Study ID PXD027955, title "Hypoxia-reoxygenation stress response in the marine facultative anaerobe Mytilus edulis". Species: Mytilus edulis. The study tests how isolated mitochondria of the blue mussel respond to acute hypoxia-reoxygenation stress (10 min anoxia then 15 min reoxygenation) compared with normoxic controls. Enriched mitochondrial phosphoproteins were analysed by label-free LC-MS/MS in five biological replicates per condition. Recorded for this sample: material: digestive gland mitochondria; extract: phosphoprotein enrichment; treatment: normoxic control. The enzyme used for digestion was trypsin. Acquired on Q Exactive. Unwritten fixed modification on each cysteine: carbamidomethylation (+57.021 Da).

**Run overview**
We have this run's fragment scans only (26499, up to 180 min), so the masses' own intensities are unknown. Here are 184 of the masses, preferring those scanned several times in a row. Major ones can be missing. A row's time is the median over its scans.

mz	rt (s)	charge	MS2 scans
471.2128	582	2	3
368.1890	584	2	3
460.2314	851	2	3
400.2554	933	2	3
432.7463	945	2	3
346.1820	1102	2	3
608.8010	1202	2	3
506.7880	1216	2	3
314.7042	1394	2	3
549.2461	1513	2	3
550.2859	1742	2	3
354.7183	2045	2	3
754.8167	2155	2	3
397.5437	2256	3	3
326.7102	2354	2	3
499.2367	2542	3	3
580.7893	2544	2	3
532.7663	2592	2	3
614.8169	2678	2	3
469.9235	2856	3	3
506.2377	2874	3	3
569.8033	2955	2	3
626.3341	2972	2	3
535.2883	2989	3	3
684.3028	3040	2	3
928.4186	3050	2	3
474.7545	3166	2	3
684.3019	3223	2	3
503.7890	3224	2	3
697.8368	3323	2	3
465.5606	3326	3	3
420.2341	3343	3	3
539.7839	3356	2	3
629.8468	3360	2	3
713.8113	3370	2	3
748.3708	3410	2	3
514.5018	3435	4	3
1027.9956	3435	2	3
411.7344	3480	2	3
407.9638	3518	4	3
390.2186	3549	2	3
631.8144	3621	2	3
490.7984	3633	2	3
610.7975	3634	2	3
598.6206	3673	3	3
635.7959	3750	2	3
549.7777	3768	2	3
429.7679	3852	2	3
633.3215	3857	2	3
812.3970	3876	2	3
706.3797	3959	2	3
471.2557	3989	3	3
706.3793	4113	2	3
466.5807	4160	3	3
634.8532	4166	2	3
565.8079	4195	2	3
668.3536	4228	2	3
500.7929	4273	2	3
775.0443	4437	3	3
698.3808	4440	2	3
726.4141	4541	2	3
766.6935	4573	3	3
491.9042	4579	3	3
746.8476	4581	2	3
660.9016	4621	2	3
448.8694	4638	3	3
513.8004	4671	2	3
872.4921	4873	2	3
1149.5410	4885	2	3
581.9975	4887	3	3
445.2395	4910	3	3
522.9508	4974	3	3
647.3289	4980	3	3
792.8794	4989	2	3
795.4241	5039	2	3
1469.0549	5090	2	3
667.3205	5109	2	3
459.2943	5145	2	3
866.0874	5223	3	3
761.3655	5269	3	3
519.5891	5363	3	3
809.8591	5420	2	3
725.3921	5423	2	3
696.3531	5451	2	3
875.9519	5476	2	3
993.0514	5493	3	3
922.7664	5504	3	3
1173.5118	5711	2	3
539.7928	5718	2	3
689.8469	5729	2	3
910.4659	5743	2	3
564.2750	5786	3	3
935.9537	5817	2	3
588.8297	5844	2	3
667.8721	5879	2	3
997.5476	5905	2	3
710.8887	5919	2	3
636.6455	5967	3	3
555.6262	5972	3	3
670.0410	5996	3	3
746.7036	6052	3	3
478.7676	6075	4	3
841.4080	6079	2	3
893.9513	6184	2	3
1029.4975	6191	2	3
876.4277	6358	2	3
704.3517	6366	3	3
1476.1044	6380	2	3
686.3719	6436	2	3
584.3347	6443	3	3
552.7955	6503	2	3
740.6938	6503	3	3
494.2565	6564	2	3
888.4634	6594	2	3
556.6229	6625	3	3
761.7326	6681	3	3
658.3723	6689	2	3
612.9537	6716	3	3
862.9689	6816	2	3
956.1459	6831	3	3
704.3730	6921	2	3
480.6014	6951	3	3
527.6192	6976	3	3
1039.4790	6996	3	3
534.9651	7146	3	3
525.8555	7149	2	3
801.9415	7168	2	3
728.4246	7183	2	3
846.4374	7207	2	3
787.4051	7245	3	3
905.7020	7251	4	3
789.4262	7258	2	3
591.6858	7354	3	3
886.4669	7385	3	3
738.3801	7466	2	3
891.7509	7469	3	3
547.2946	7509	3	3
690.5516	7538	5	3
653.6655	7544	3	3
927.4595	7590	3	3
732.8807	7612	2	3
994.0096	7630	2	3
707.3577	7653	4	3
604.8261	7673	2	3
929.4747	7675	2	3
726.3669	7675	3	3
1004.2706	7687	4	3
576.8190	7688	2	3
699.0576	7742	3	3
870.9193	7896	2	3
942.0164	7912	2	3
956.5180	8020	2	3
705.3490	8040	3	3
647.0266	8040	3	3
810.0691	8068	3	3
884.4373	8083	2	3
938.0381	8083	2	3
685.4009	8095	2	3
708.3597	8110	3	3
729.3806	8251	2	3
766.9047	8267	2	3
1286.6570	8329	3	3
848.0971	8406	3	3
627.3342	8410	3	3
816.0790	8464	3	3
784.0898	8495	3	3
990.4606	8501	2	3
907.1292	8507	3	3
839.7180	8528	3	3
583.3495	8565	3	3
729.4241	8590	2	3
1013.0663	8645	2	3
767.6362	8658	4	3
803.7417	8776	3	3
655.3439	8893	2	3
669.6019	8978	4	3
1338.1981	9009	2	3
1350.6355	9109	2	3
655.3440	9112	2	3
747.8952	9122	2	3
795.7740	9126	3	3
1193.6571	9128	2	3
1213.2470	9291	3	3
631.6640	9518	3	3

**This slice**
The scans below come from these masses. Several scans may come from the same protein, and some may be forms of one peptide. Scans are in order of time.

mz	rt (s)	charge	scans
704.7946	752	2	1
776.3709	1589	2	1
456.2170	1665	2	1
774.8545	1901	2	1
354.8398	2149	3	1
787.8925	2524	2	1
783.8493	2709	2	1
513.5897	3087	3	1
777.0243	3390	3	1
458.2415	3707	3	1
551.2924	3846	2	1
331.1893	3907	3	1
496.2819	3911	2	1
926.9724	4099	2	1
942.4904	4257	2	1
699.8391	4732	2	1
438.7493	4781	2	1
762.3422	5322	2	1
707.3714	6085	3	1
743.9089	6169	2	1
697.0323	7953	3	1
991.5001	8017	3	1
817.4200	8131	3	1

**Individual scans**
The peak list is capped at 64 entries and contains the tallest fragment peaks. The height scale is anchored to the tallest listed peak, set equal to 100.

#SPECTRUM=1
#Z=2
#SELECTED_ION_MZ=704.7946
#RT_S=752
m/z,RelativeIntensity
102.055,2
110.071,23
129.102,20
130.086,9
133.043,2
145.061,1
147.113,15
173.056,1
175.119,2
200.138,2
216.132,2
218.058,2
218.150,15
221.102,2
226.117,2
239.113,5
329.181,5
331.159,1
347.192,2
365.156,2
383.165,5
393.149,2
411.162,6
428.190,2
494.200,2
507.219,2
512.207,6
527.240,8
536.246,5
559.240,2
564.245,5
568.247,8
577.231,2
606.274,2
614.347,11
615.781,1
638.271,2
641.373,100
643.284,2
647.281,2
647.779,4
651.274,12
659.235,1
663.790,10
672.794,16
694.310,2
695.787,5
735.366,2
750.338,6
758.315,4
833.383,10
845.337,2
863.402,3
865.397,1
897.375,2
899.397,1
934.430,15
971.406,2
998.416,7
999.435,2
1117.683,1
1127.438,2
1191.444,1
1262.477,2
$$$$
Best candidate: DGTHTM(+15.99)VSGCEAK, secure, 99%
Source protein: LMAN2 (MEDL_34638, A0A8S3SWR3)
Ions assigned:
- 102.06: E immonium
- 110.07: H immonium
- 129.10: y1-H2O
- 130.09: y1-NH3
- 133.04: C(cam) immonium
- 145.06: a2
- 147.11: y1
- 173.06: b2
- 200.14: y2-H2O
- 218.15: y2
- 329.18: y3-H2O
- 347.19: y3
- 383.17: a4
- 393.15: b4-H2O
- 411.16: b4
- 494.20: b5-H2O
- 507.22: y4
- 512.21: b5
- 536.25: y10-CH4SO++
- 559.24: y10-H2O++
- 564.25: y5
- 568.25: y10++
- 638.27: y12-H2O++
- 647.28: y12++
- 651.27: y6
- 659.24: b6
- 672.79: precursor-CH4SO++
- 694.31: b7-CH4SO
- 695.79: precursor-H2O++
- 750.34: y7
- 758.32: b7
- 833.38: y8-CH4SO
- 845.34: b8
- 897.38: y8
- 934.43: y9-CH4SO
- 998.42: y9
- 1127.44: b11-CH4SO
- 1191.44: b11
- 1262.48: b12

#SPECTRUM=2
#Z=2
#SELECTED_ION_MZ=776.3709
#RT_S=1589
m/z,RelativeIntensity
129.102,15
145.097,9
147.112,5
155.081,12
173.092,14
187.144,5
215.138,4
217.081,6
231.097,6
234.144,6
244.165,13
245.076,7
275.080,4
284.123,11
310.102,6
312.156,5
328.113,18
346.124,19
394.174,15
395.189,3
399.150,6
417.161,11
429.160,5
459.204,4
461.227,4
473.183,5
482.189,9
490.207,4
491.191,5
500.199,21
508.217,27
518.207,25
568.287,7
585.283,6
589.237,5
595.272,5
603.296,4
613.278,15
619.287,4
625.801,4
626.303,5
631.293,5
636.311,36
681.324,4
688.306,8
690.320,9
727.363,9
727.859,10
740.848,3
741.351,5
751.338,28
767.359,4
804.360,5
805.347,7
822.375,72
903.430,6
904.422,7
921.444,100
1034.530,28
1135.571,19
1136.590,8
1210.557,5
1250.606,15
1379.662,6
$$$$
Best candidate: ATEDTIVADKNCSK, secure, 99%
Source protein: proteasome endopeptidase complex (MEDL_21537, A0A8S3RG78)
Ions assigned:
- 129.10: y1-H2O
- 145.10: a2
- 147.11: y1
- 155.08: b2-H2O
- 173.09: b2
- 187.14: int(TI-CO)
- 215.14: int(TI)
- 217.08: int(DT)
- 231.10: int(TE)
- 234.14: y2
- 245.08: int(ED)
- 275.08: int(NC)
- 284.12: b3-H2O
- 328.11: int(TED-H2O)
- 346.12: int(TED)
- 394.17: y3
- 399.15: b4-H2O
- 417.16: b4
- 459.20: int(EDTI)
- 461.23: y8++
- 490.21: y4-H2O
- 491.19: y4-NH3
- 500.20: b5-H2O
- 508.22: y4
- 518.21: b5
- 568.29: y10++
- 603.30: a6
- 613.28: b6-H2O
- 619.29: y5-NH3
- 625.80: y11++
- 626.30: y11++ iso1
- 631.29: b6
- 636.31: y5
- 681.32: y12-H2O++
- 690.32: y12++
- 740.85: y13++
- 751.34: y6
- 767.36: precursor-H2O++
- 804.36: y7-H2O
- 805.35: y7-NH3
- 822.38: y7
- 903.43: y8-H2O
- 904.42: y8-NH3
- 921.44: y8
- 1034.53: y9
- 1135.57: y10
- 1250.61: y11

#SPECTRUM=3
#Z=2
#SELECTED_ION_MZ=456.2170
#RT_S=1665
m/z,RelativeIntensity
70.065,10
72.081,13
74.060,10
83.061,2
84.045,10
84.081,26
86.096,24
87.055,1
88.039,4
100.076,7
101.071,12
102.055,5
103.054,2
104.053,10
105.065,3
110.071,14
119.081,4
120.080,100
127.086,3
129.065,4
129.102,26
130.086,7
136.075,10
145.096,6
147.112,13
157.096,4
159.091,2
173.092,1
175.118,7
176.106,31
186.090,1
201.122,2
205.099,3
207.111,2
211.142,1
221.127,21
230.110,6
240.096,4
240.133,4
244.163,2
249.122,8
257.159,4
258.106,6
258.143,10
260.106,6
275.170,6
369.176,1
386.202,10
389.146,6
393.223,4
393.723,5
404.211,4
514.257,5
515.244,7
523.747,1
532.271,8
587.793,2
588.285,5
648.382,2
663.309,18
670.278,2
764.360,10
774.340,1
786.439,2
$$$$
Best candidate: FTMQEQK, secure, 99%
Source protein: ABCD3 (MEDL_44810, A0A8S3TEX9)
Ions assigned:
- 74.06: T immonium
- 84.05: E-H2O immonium
- 84.08: K-NH3 immonium
- 101.07: Q immonium
- 102.06: E immonium
- 104.05: M immonium
- 120.08: F immonium
- 129.10: y1-H2O
- 130.09: y1-NH3
- 147.11: y1
- 221.13: a2
- 230.11: int(QE-CO)
- 240.10: int(QE-H2O)
- 249.12: b2
- 257.16: y2-H2O
- 258.11: int(QE)
- 258.14: y2-NH3
- 260.11: int(MQ)
- 275.17: y2
- 386.20: y3-H2O
- 389.15: int(MQE)
- 404.21: y3
- 514.26: y4-H2O
- 515.24: y4-NH3
- 532.27: y4
- 663.31: y5
- 764.36: y6

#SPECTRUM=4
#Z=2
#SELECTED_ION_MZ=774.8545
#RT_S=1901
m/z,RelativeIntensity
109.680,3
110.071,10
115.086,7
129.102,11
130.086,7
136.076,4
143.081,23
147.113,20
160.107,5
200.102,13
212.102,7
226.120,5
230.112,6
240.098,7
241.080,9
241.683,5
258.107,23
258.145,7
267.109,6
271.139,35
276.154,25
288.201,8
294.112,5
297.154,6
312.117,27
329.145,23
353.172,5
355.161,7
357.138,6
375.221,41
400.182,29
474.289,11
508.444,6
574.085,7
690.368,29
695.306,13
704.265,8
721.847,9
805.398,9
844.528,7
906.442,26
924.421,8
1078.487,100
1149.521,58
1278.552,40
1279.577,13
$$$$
Best candidate: AAQEAGDTDSEVVEK, secure, 99%
Source protein: SNX8 (MEDL_64575, A0A8S3V4B8)
Ions assigned:
- 115.09: a2
- 129.10: y1-H2O
- 130.09: y1-NH3
- 143.08: b2
- 147.11: y1
- 200.10: int(AQ)
- 230.11: int(QE-CO)
- 240.10: int(QE-H2O)
- 258.11: int(QE)
- 258.15: y2-H2O
- 271.14: b3
- 276.15: y2
- 329.15: int(AQE)
- 375.22: y3
- 400.18: b4
- 474.29: y4
- 690.37: y6
- 695.31: y13-NH3++
- 805.40: y7
- 906.44: y8
- 1078.49: y10
- 1149.52: y11
- 1278.55: y12

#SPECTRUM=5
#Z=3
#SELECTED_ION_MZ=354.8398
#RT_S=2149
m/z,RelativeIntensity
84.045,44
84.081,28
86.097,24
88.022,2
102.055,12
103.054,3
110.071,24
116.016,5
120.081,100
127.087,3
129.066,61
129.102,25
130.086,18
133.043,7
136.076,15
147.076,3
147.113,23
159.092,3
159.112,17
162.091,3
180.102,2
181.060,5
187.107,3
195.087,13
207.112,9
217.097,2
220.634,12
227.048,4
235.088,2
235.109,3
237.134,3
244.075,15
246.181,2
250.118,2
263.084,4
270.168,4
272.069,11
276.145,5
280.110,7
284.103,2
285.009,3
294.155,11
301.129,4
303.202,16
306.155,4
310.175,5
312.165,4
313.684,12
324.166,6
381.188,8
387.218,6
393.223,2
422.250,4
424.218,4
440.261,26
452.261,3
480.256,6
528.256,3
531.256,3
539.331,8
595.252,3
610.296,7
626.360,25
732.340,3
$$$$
Best candidate: ECFSVHGVK, secure, 99%
Source protein: LMAN2 (MEDL_34638, A0A8S3SWR3)
Ions assigned:
- 84.05: E-H2O immonium
- 84.08: K-NH3 immonium
- 102.06: a1
- 110.07: H immonium
- 120.08: F immonium
- 129.10: y1-H2O
- 130.09: y1-NH3
- 133.04: C(cam) immonium
- 147.11: y1
- 159.11: int(SV-CO)
- 187.11: int(SV)
- 195.09: int(HG)
- 207.11: int(FS-CO)
- 217.10: int(FS-H2O)
- 220.63: y4++
- 235.11: int(FS)
- 237.13: int(VH)
- 246.18: y2
- 270.17: y5++
- 272.07: b2-H2O
- 294.16: int(VHG)
- 303.20: y3
- 306.16: int(SVH-H2O)
- 313.68: y6++
- 324.17: int(SVH)
- 381.19: int(SVHG)
- 387.22: y7++
- 393.22: int(VHGV)
- 422.25: y4-H2O
- 440.26: y4
- 539.33: y5
- 626.36: y6

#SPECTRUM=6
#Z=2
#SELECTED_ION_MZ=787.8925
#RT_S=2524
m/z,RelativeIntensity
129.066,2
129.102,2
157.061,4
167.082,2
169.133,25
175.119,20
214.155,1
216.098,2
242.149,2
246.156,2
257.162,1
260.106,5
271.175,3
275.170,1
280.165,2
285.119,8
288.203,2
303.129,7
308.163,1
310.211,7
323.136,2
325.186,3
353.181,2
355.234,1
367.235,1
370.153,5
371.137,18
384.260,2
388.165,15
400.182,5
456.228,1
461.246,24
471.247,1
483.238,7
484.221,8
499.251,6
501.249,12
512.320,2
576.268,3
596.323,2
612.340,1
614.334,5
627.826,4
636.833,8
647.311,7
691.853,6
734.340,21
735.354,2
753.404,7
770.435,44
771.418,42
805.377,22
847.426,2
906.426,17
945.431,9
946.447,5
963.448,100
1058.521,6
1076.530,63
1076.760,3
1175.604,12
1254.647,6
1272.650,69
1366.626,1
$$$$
Best candidate: SSQPVLGTASADNTAR, secure, 99%
Source protein: WD repeat-containing protein 37 (MEDL_33584, A0A8S3SGH3)
Ions assigned:
- 157.06: b2-H2O
- 175.12: y1
- 216.10: int(SQ)
- 246.16: y2
- 285.12: b3-H2O
- 303.13: b3
- 310.21: int(PVL)
- 325.19: int(QPV)
- 367.24: int(PVLG)
- 400.18: b4
- 461.25: y4
- 499.25: b5
- 576.27: y5
- 612.34: b6
- 627.83: y13-H2O++
- 636.83: y13++
- 647.31: y6
- 691.85: y14-H2O++
- 734.34: y7
- 805.38: y8
- 906.43: y9
- 945.43: y10-H2O
- 963.45: y10
- 1058.52: y11-H2O
- 1076.53: y11
- 1175.60: y12
- 1254.65: y13-H2O
- 1272.65: y13

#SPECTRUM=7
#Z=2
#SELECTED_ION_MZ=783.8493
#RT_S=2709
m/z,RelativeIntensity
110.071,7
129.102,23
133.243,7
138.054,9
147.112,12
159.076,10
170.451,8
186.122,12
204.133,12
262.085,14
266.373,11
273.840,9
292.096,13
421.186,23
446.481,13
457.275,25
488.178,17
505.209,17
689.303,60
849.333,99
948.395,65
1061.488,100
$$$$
Best candidate: SGM(+15.99)NVLVCGPNGCGK selected as M+1, secure, 99%
Source protein: ABCD3 (MEDL_44810, A0A8S3TEX9)
Ions assigned:
- 129.10: y1-H2O
- 147.11: y1
- 186.12: y2-H2O
- 204.13: y2
- 262.09: int(M(+15.99)N)
- 292.10: b3
- 421.19: y4
- 488.18: b5-NH3
- 505.21: b5
- 689.30: y7
- 849.33: y8
- 948.40: y9
- 1061.49: y10

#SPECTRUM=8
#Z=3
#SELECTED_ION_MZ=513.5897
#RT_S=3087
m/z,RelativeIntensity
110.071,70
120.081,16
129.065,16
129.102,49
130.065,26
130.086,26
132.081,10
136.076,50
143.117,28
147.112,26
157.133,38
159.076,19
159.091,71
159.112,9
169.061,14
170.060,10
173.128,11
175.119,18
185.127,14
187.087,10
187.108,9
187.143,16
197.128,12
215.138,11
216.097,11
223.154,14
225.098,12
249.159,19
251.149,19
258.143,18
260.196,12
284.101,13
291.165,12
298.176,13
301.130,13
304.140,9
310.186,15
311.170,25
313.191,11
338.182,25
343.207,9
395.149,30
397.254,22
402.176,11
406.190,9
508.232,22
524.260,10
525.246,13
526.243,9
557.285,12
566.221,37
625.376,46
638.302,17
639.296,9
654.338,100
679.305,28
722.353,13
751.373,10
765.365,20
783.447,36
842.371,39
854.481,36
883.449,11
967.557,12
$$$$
Best candidate: QGGIWNTQPCHIK, secure, 99%
Source protein: LMAN2 (MEDL_34638, A0A8S3SWR3)
Ions assigned:
- 110.07: H immonium
- 129.10: y1-H2O
- 130.09: y1-NH3
- 147.11: y1
- 159.09: W immonium
- 169.06: b2-NH3
- 225.10: b3-H2O
- 260.20: y2
- 338.18: b4-H2O
- 395.15: int(PCH)
- 397.25: y3
- 402.18: int(WNT)
- 508.23: int(PCHI)
- 524.26: b5-H2O
- 525.25: b5-NH3
- 557.29: y4
- 638.30: b6-H2O
- 654.34: y5
- 765.37: y6-NH3
- 883.45: y7

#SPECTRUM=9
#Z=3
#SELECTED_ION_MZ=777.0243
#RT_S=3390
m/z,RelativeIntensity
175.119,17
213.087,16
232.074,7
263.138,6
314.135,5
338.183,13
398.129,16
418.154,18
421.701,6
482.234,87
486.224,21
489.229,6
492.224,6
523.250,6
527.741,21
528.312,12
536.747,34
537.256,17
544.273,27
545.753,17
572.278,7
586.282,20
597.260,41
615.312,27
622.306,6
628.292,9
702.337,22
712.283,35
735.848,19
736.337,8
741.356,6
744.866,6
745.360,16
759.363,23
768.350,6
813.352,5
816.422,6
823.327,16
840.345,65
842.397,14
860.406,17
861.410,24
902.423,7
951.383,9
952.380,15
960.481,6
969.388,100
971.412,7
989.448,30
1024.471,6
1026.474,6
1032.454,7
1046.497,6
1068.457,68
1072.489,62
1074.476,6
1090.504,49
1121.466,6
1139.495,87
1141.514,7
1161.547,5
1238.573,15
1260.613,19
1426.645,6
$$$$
Best candidate: no reliable match

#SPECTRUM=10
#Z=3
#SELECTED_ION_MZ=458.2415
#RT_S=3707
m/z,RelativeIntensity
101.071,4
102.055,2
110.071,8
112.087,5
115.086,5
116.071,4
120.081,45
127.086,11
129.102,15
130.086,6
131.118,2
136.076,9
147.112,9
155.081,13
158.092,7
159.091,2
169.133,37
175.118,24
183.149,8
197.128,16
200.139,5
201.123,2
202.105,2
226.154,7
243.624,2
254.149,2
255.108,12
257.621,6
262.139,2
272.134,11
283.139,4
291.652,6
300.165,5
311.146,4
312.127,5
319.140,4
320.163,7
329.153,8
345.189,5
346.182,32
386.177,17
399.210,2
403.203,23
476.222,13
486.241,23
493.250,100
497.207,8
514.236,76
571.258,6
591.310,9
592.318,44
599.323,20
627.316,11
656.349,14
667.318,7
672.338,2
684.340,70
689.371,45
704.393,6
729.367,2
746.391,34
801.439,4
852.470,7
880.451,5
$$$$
Best candidate: DRNQLGPVFGNR, secure, 99%
Source protein: LMAN2 (MEDL_34638, A0A8S3SWR3)
Ions assigned:
- 101.07: Q immonium
- 112.09: R-NH3 immonium
- 120.08: F immonium
- 127.09: int(GP-CO)
- 155.08: int(GP)
- 158.09: y1-NH3
- 169.13: int(PV-CO)
- 175.12: y1
- 197.13: int(PV)
- 254.15: int(GPV)
- 255.11: b2-NH3
- 257.62: b4++
- 272.13: b2
- 319.14: int(FGN)
- 329.15: y3-NH3
- 345.19: y6++
- 346.18: y3
- 386.18: b3
- 399.21: int(RNQ)
- 476.22: y4-NH3
- 486.24: a4
- 493.25: y4
- 497.21: b4-NH3
- 514.24: b4
- 592.32: y5
- 599.32: a5
- 627.32: b5
- 656.35: a6
- 667.32: b6-NH3
- 672.34: y6-NH3
- 684.34: b6
- 689.37: y6
- 729.37: y7-NH3
- 746.39: y7

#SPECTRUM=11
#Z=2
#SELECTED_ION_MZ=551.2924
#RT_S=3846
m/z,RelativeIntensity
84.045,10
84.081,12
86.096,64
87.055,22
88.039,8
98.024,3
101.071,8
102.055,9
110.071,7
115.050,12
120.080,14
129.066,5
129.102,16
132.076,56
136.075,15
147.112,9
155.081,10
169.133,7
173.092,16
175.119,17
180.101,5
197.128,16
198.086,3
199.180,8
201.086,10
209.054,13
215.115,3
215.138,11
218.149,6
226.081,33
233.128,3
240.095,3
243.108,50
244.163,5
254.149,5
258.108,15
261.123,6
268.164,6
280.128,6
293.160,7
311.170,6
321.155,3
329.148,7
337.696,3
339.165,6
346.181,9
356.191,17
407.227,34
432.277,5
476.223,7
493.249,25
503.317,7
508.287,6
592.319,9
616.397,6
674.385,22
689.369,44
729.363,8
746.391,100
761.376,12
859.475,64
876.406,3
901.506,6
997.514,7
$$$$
Relative to scan 10, this peptide measures about 271.13 Da lighter. The peaks in common include scan 10's y1, y3, y4, y5, y6 and y7. Shifted by that mass: that scan's b4 to 243.11 (b2 here), b5 to 356.19 (b3 here).
Best candidate: NQLGPVFGNR, secure, 99%
Source protein: LMAN2 (MEDL_34638, A0A8S3SWR3)
Ions assigned:
- 84.05: Q-NH3 immonium
- 86.10: L/I immonium
- 87.06: a1
- 101.07: Q immonium
- 120.08: F immonium
- 155.08: int(GP)
- 169.13: int(PV-CO)
- 175.12: y1
- 197.13: int(PV)
- 215.12: a2
- 226.08: b2-NH3
- 243.11: b2
- 254.15: int(GPV)
- 268.16: int(LGP)
- 339.17: b3-NH3
- 346.18: y3
- 356.19: b3
- 476.22: y4-NH3
- 493.25: y4
- 592.32: y5
- 689.37: y6
- 729.36: y7-NH3
- 746.39: y7
- 859.48: y8

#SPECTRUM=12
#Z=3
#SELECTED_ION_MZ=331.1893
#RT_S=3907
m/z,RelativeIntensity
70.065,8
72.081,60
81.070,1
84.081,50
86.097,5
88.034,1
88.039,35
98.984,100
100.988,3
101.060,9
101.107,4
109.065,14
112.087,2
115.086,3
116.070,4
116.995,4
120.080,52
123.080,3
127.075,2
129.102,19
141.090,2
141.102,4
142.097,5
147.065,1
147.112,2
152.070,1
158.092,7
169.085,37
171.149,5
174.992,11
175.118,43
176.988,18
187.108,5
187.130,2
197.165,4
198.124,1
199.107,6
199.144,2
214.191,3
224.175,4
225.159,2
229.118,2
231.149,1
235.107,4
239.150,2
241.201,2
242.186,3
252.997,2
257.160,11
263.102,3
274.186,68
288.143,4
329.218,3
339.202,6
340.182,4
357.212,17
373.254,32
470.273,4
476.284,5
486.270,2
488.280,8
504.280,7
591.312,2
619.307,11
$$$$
Best candidate: KLDFDVVR, secure, 99%
Source protein: proteasome endopeptidase complex (MEDL_21537, A0A8S3RG78)
Ions assigned:
- 72.08: V immonium
- 84.08: K-NH3 immonium
- 86.10: L/I immonium
- 88.04: D immonium
- 101.11: a1
- 112.09: R-NH3 immonium
- 120.08: F immonium
- 158.09: y1-NH3
- 171.15: int(VV-CO)
- 175.12: y1
- 187.13: y3++
- 199.14: int(VV)
- 214.19: a2
- 224.18: b2-H2O
- 225.16: b2-NH3
- 229.12: int(LD)
- 235.11: int(DF-CO)
- 242.19: b2
- 257.16: y2-NH3
- 263.10: int(DF)
- 274.19: y2
- 329.22: a3
- 339.20: b3-H2O
- 340.18: b3-NH3
- 357.21: b3
- 373.25: y3
- 470.27: y4-H2O
- 476.28: a4
- 486.27: b4-H2O
- 488.28: y4
- 504.28: b4
- 591.31: a5
- 619.31: b5

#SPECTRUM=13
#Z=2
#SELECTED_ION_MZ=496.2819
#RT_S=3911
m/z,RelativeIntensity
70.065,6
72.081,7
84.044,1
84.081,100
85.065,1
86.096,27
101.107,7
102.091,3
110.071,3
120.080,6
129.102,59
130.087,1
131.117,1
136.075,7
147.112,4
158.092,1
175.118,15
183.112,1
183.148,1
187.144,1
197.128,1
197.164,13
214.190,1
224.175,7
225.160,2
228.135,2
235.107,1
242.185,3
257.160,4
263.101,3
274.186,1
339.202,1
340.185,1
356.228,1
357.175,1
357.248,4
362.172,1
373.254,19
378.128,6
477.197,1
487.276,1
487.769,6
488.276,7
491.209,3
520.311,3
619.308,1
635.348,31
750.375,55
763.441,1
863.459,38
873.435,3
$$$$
The same neutral mass as scan 12, at another charge and at about the same time. Recurring here: scan 12's b2, b5, y1, y2, y3 and y4.
Best candidate: KLDFDVVR, secure, 99%
Source protein: proteasome endopeptidase complex (MEDL_21537, A0A8S3RG78)
Ions assigned:
- 72.08: V immonium
- 84.08: K-NH3 immonium
- 86.10: L/I immonium
- 101.11: a1
- 120.08: F immonium
- 158.09: y1-NH3
- 175.12: y1
- 214.19: a2
- 224.18: b2-H2O
- 225.16: b2-NH3
- 235.11: int(DF-CO)
- 242.19: b2
- 257.16: y2-NH3
- 263.10: int(DF)
- 274.19: y2
- 339.20: b3-H2O
- 340.19: b3-NH3
- 356.23: y3-NH3
- 362.17: int(FDV)
- 373.25: y3
- 378.13: int(DFD)
- 477.20: int(DFDV)
- 487.28: precursor-H2O++
- 487.77: precursor-NH3++
- 488.28: y4
- 491.21: int(LDFD)
- 619.31: b5
- 635.35: y5
- 750.38: y6
- 863.46: y7

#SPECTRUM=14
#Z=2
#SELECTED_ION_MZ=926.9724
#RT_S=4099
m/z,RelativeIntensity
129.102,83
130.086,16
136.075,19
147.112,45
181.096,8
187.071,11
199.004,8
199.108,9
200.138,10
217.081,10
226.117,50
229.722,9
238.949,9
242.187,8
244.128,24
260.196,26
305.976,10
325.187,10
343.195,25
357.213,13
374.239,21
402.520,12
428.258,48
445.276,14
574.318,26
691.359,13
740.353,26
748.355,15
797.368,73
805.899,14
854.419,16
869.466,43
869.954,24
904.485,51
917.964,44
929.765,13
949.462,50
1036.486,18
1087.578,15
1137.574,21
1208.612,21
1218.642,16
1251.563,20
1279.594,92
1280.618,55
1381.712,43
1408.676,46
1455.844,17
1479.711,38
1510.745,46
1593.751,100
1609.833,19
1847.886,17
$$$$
Best candidate: DKVEYLRPYDEANLK, secure, 99%
Source protein: proteasome endopeptidase complex (MEDL_21537, A0A8S3RG78)
Ions assigned:
- 129.10: y1-H2O
- 130.09: y1-NH3
- 136.08: Y immonium
- 147.11: y1
- 226.12: b2-H2O
- 242.19: y2-H2O
- 244.13: b2
- 260.20: y2
- 325.19: b3-H2O
- 343.20: b3
- 357.21: y3-NH3
- 374.24: y3
- 445.28: y4
- 574.32: y5
- 691.36: y11++
- 740.35: b12++
- 797.37: b13++
- 869.47: y14++
- 904.49: b7
- 917.96: precursor-H2O++
- 949.46: y8
- 1218.64: y10
- 1381.71: y11
- 1408.68: b11
- 1479.71: b12
- 1510.75: y12
- 1593.75: b13
- 1609.83: y13

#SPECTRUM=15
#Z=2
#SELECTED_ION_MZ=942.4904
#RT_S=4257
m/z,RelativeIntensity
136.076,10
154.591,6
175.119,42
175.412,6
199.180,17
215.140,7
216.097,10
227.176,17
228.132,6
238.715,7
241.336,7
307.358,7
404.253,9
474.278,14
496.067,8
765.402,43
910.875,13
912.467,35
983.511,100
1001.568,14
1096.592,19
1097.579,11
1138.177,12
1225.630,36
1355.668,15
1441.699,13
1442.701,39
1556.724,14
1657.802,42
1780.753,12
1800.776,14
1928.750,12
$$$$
Best candidate: LITNSEEIAFYQGNKR selected as M+1, favoured, 80%; alternatively LITN(+0.98)SEEIAFYQGNKR, outside chance, 15%
Source protein: ABCD3 (MEDL_44810, A0A8S3TEX9)
Ions assigned for the leading candidate:
- 136.08: Y immonium
- 175.12: y1
- 199.18: a2
- 215.14: int(IT)
- 216.10: int(TN)
- 227.18: b2
- 474.28: y4
- 765.40: y6
- 912.47: y7
- 983.51: y8
- 1096.59: y9
- 1225.63: y10
- 1441.70: y12
- 1442.70: y12 iso1

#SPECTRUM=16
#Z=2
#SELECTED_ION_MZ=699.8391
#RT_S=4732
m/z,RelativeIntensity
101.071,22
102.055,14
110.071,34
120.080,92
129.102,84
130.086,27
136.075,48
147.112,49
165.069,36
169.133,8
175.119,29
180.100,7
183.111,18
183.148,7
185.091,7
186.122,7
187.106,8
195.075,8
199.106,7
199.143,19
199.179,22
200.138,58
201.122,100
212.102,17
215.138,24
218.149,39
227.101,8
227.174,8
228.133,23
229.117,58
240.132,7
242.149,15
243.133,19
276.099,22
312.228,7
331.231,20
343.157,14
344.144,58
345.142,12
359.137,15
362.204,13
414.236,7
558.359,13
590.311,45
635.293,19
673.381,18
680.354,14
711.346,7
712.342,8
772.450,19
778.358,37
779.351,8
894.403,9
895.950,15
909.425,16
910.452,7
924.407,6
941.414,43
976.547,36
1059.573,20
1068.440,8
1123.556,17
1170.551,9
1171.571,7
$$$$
Best candidate: M(+15.99)QM(+15.99)GFVDNIIAK, secure, 99%
Source protein: ABCD3 (MEDL_44810, A0A8S3TEX9)
Ions assigned:
- 101.07: Q immonium
- 120.08: F immonium
- 129.10: y1-H2O
- 130.09: y1-NH3
- 147.11: y1
- 200.14: y2-H2O
- 201.12: y2-NH3
- 212.10: b2-CH4SO
- 218.15: y2
- 276.10: b2
- 331.23: y3
- 343.16: int(DNI)
- 359.14: b3-CH4SO
- 558.36: y5
- 673.38: y6
- 772.45: y7
- 976.55: y9
- 1059.57: y10-CH4SO
- 1068.44: b9

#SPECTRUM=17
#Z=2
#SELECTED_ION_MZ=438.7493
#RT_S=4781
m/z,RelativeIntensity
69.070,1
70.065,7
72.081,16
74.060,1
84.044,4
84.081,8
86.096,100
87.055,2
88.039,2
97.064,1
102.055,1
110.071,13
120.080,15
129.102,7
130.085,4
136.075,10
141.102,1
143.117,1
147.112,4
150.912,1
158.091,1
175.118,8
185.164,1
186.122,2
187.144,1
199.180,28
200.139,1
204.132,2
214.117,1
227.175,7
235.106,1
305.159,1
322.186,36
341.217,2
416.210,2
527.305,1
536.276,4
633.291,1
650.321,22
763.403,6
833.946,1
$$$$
Best candidate: LLNVDFR, secure, 98%
Source protein: FGD5_6 (MEDL_29958, A0A8S3SDR0)
Ions assigned:
- 72.08: V immonium
- 86.10: L/I immonium
- 87.06: N immonium
- 88.04: D immonium
- 120.08: F immonium
- 158.09: y1-NH3
- 175.12: y1
- 186.12: int(NV-CO)
- 199.18: a2
- 214.12: int(NV)
- 227.18: b2
- 305.16: y2-NH3
- 322.19: y2
- 341.22: b3
- 536.28: y4
- 633.29: y5-NH3
- 650.32: y5
- 763.40: y6

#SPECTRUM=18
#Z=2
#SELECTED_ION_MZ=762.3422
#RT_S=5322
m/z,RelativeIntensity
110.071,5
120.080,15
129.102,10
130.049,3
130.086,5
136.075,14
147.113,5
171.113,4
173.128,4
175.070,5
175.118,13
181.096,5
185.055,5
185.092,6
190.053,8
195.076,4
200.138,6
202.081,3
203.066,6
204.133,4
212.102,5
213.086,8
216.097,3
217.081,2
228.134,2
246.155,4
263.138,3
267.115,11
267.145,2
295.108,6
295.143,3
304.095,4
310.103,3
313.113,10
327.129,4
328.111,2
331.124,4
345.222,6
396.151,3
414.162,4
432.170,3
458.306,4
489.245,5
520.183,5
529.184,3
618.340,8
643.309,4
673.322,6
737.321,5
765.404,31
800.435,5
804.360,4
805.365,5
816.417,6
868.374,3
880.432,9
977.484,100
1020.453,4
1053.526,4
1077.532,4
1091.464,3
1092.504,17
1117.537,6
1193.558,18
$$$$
Best candidate: DSQTDPDFCIVAR, secure, 99%
Source protein: Phosphoenolpyruvate phosphomutase (P56839)
Ions assigned:
- 120.08: F immonium
- 171.11: int(VA)
- 175.07: a2
- 175.12: y1
- 185.06: b2-H2O
- 185.09: int(DP-CO)
- 203.07: b2
- 213.09: int(DP)
- 216.10: int(SQ)
- 217.08: int(TD)
- 246.16: y2
- 313.11: b3-H2O
- 328.11: int(DPD)
- 331.12: b3
- 345.22: y3
- 414.16: b4-H2O
- 432.17: b4
- 458.31: y4
- 489.25: y8++
- 520.18: int(PDFC)
- 529.18: b5-H2O
- 618.34: y5
- 765.40: y6
- 880.43: y7
- 977.48: y8
- 1092.50: y9
- 1193.56: y10

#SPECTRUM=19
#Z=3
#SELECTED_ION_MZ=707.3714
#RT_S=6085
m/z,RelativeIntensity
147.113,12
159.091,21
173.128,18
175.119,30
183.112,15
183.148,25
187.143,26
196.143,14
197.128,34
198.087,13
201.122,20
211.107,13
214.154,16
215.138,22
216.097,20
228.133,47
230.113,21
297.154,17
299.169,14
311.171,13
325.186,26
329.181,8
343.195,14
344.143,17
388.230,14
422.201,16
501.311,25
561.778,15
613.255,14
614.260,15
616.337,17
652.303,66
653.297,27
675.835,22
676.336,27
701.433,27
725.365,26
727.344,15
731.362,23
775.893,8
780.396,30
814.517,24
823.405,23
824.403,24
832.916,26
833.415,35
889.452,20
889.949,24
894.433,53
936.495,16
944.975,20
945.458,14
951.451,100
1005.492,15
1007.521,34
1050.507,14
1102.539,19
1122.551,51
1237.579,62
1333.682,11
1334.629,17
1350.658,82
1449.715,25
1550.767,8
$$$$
Best candidate: ITQLNTVLDDLNKGQYER, secure, 99%
Source protein: ABCD3 (MEDL_44810, A0A8S3TEX9)
Ions assigned:
- 173.13: int(TV-CO)
- 175.12: y1
- 183.11: int(TV-H2O)
- 187.14: a2
- 197.13: b2-H2O
- 198.09: int(NT-H2O)
- 201.12: int(TV)
- 215.14: b2
- 216.10: int(NT)
- 228.13: int(LN)
- 230.11: int(TQ)
- 311.17: int(LNT-H2O)
- 325.19: b3-H2O
- 329.18: int(LNT)
- 343.20: b3
- 344.14: int(LDD)
- 561.78: y9++
- 652.30: y5
- 675.84: y11++
- 676.34: y11++ iso1
- 725.37: y12++
- 775.89: y13++
- 780.40: y6
- 824.40: y14-NH3++
- 832.92: y14++
- 833.42: y14++ iso1
- 889.45: y15++
- 889.95: y15++ iso1
- 894.43: y7
- 944.98: y16-NH3++
- 1007.52: y8
- 1122.55: y9
- 1237.58: y10
- 1350.66: y11
- 1449.72: y12
- 1550.77: y13

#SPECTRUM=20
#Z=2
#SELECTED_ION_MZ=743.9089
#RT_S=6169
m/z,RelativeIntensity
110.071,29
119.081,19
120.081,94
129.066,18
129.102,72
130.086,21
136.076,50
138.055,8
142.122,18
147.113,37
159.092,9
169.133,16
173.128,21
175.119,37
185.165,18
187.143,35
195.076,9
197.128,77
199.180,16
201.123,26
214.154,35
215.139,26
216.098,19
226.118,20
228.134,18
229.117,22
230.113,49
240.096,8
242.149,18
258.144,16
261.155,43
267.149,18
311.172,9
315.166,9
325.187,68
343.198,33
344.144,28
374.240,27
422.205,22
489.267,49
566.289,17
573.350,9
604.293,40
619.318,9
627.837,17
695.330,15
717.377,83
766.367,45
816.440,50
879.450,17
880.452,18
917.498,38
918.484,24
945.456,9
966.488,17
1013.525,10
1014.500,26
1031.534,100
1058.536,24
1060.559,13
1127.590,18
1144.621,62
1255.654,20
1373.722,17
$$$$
Relative to scan 19, this peptide measures about 633.29 Da lighter. Shared peaks include scan 19's b2 and b3. Shifted by that mass: that scan's y8 to 374.24 (y3 here), y9 to 489.27 (y4 here), y10 to 604.29 (y5 here), y11 to 717.38 (y6 here), y12 to 816.44 (y7 here).
Best candidate: ITQLNTVLDDLNK, secure, 99%
Source protein: ABCD3 (MEDL_44810, A0A8S3TEX9)
Ions assigned:
- 129.10: y1-H2O
- 130.09: y1-NH3
- 147.11: y1
- 173.13: int(TV-CO)
- 187.14: a2
- 197.13: b2-H2O
- 201.12: int(TV)
- 214.15: int(QL-CO)
- 215.14: b2
- 216.10: int(NT)
- 228.13: int(LN)
- 229.12: int(LD)
- 230.11: int(TQ)
- 242.15: int(QL)
- 261.16: y2
- 315.17: int(NTV)
- 325.19: b3-H2O
- 343.20: b3
- 344.14: int(LDD)
- 374.24: y3
- 489.27: y4
- 604.29: y5
- 627.84: y11-H2O++
- 717.38: y6
- 816.44: y7
- 917.50: y8
- 1013.53: y9-H2O
- 1014.50: y9-NH3
- 1031.53: y9
- 1127.59: y10-NH3
- 1144.62: y10
- 1255.65: y11-NH3
- 1373.72: y12

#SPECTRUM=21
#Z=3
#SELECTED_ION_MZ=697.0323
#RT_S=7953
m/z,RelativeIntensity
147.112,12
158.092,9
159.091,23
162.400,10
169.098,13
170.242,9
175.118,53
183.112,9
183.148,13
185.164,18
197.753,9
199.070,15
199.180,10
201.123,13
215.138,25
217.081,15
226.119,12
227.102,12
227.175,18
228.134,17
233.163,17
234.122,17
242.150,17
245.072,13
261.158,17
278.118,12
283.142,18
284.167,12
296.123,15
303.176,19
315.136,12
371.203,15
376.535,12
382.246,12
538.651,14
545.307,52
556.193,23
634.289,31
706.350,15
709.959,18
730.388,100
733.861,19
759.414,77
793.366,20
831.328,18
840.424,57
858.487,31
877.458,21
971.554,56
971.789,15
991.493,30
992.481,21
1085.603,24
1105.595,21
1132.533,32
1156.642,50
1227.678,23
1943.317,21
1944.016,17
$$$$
Best candidate: VSENFEGVAANLVFQLSHK, probable, 90%
Source protein: FGD5_6 (MEDL_29958, A0A8S3SDR0)
Ions assigned:
- 147.11: y1
- 169.10: b2-H2O
- 228.13: int(GVA)
- 242.15: int(VAA)
- 284.17: y2
- 371.20: y3
- 759.41: y6
- 858.49: y7
- 971.55: y8
- 1085.60: y9
- 1156.64: y10
- 1227.68: y11

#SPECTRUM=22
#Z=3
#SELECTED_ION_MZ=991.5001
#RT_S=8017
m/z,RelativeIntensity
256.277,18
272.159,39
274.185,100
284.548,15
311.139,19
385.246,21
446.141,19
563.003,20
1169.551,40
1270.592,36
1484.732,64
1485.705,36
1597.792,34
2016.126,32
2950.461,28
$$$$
Best candidate: SAILFDAETGEQIITLTGHDQELTDVR, probable, 90%
Source protein: WD repeat-containing protein 37 (MEDL_33584, A0A8S3SGH3)
Ions assigned:
- 272.16: b3
- 274.19: y2
- 385.25: b4
- 1169.55: y10
- 1270.59: y11
- 1484.73: y13
- 1597.79: y14

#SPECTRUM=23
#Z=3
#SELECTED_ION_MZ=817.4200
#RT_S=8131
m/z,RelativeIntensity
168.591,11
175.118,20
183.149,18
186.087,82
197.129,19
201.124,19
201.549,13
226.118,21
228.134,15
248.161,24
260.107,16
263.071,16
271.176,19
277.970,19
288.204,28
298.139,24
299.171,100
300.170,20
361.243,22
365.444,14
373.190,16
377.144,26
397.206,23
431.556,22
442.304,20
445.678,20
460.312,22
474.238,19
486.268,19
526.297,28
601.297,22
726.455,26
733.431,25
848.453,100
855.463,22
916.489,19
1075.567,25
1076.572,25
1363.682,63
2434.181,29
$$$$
Best candidate: NAIAGGIFNDLGSGSNIDLCVITK selected as M+1, probable, 90%
Source protein: proteasome endopeptidase complex (MEDL_21537, A0A8S3RG78)
Ions assigned:
- 186.09: b2
- 228.13: int(NI)
- 248.16: y2
- 260.11: int(CV)
- 271.18: a3
- 299.17: b3
- 361.24: y3
- 373.19: int(LCV)
- 377.14: int(FND)
- 442.30: y4-H2O
- 460.31: y4
- 474.24: int(CVIT)
- 733.43: y6
- 848.45: y7
- 1363.68: y13

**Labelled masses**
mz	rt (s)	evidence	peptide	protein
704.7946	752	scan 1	DGTHTM(+15.99)VSGCEAK	LMAN2 (A0A8S3SWR3)
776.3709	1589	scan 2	ATEDTIVADKNCSK	proteasome endopeptidase complex (A0A8S3RG78)
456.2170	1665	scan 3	FTMQEQK	ABCD3 (A0A8S3TEX9)
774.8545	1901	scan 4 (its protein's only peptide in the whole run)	AAQEAGDTDSEVVEK	SNX8 (A0A8S3V4B8) (rests on one peptide)
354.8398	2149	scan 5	ECFSVHGVK	LMAN2 (A0A8S3SWR3)
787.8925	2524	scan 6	SSQPVLGTASADNTAR	WD repeat-containing protein 37 (A0A8S3SGH3)
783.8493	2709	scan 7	SGM(+15.99)NVLVCGPNGCGK selected as M+1	ABCD3 (A0A8S3TEX9)
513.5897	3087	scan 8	QGGIWNTQPCHIK	LMAN2 (A0A8S3SWR3)
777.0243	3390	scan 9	unknown	-
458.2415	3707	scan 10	DRNQLGPVFGNR	LMAN2 (A0A8S3SWR3)
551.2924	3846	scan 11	NQLGPVFGNR	LMAN2 (A0A8S3SWR3)
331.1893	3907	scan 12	KLDFDVVR	proteasome endopeptidase complex (A0A8S3RG78)
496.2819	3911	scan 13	KLDFDVVR	proteasome endopeptidase complex (A0A8S3RG78)
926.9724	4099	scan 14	DKVEYLRPYDEANLK	proteasome endopeptidase complex (A0A8S3RG78)
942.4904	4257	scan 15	LITNSEEIAFYQGNKR selected as M+1 (uncertain)	ABCD3 (A0A8S3TEX9)
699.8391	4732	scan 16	M(+15.99)QM(+15.99)GFVDNIIAK	ABCD3 (A0A8S3TEX9)
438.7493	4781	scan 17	LLNVDFR	FGD5_6 (A0A8S3SDR0)
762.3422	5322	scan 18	DSQTDPDFCIVAR	Phosphoenolpyruvate phosphomutase (P56839)
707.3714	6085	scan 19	ITQLNTVLDDLNKGQYER	ABCD3 (A0A8S3TEX9)
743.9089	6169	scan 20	ITQLNTVLDDLNK	ABCD3 (A0A8S3TEX9)
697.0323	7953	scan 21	VSENFEGVAANLVFQLSHK	FGD5_6 (A0A8S3SDR0)
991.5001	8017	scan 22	SAILFDAETGEQIITLTGHDQELTDVR	WD repeat-containing protein 37 (A0A8S3SGH3)
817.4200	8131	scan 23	NAIAGGIFNDLGSGSNIDLCVITK selected as M+1	proteasome endopeptidase complex (A0A8S3RG78)

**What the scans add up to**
- Scans 1, 5, 8, 10 and 11: 5 peptides of LMAN2 (MEDL_34638, A0A8S3SWR3). These scans cover residues 78-90, 119-130, 173-185 and 218-226 of its 333 residues.
- Scans 2, 12, 13, 14 and 23: 4 peptides of proteasome endopeptidase complex (MEDL_21537, A0A8S3RG78). These scans cover residues 57-70, 194-232 and 255-262 of its 272 residues.
- Scans 3, 7, 15, 16, 19 and 20: 6 peptides of ABCD3 (MEDL_44810, A0A8S3TEX9). These scans cover residues 297-303, 315-330, 353-364, 433-450 and 505-519 of its 533 residues.
- Scans 6 and 22: 2 peptides of WD repeat-containing protein 37 (MEDL_33584, A0A8S3SGH3). These scans cover residues 134-149 and 271-297 of its 458 residues.
- Scans 17 and 21: 2 peptides of FGD5_6 (MEDL_29958, A0A8S3SDR0). These scans cover residues 1088-1094 and 1572-1590 of its 1618 residues.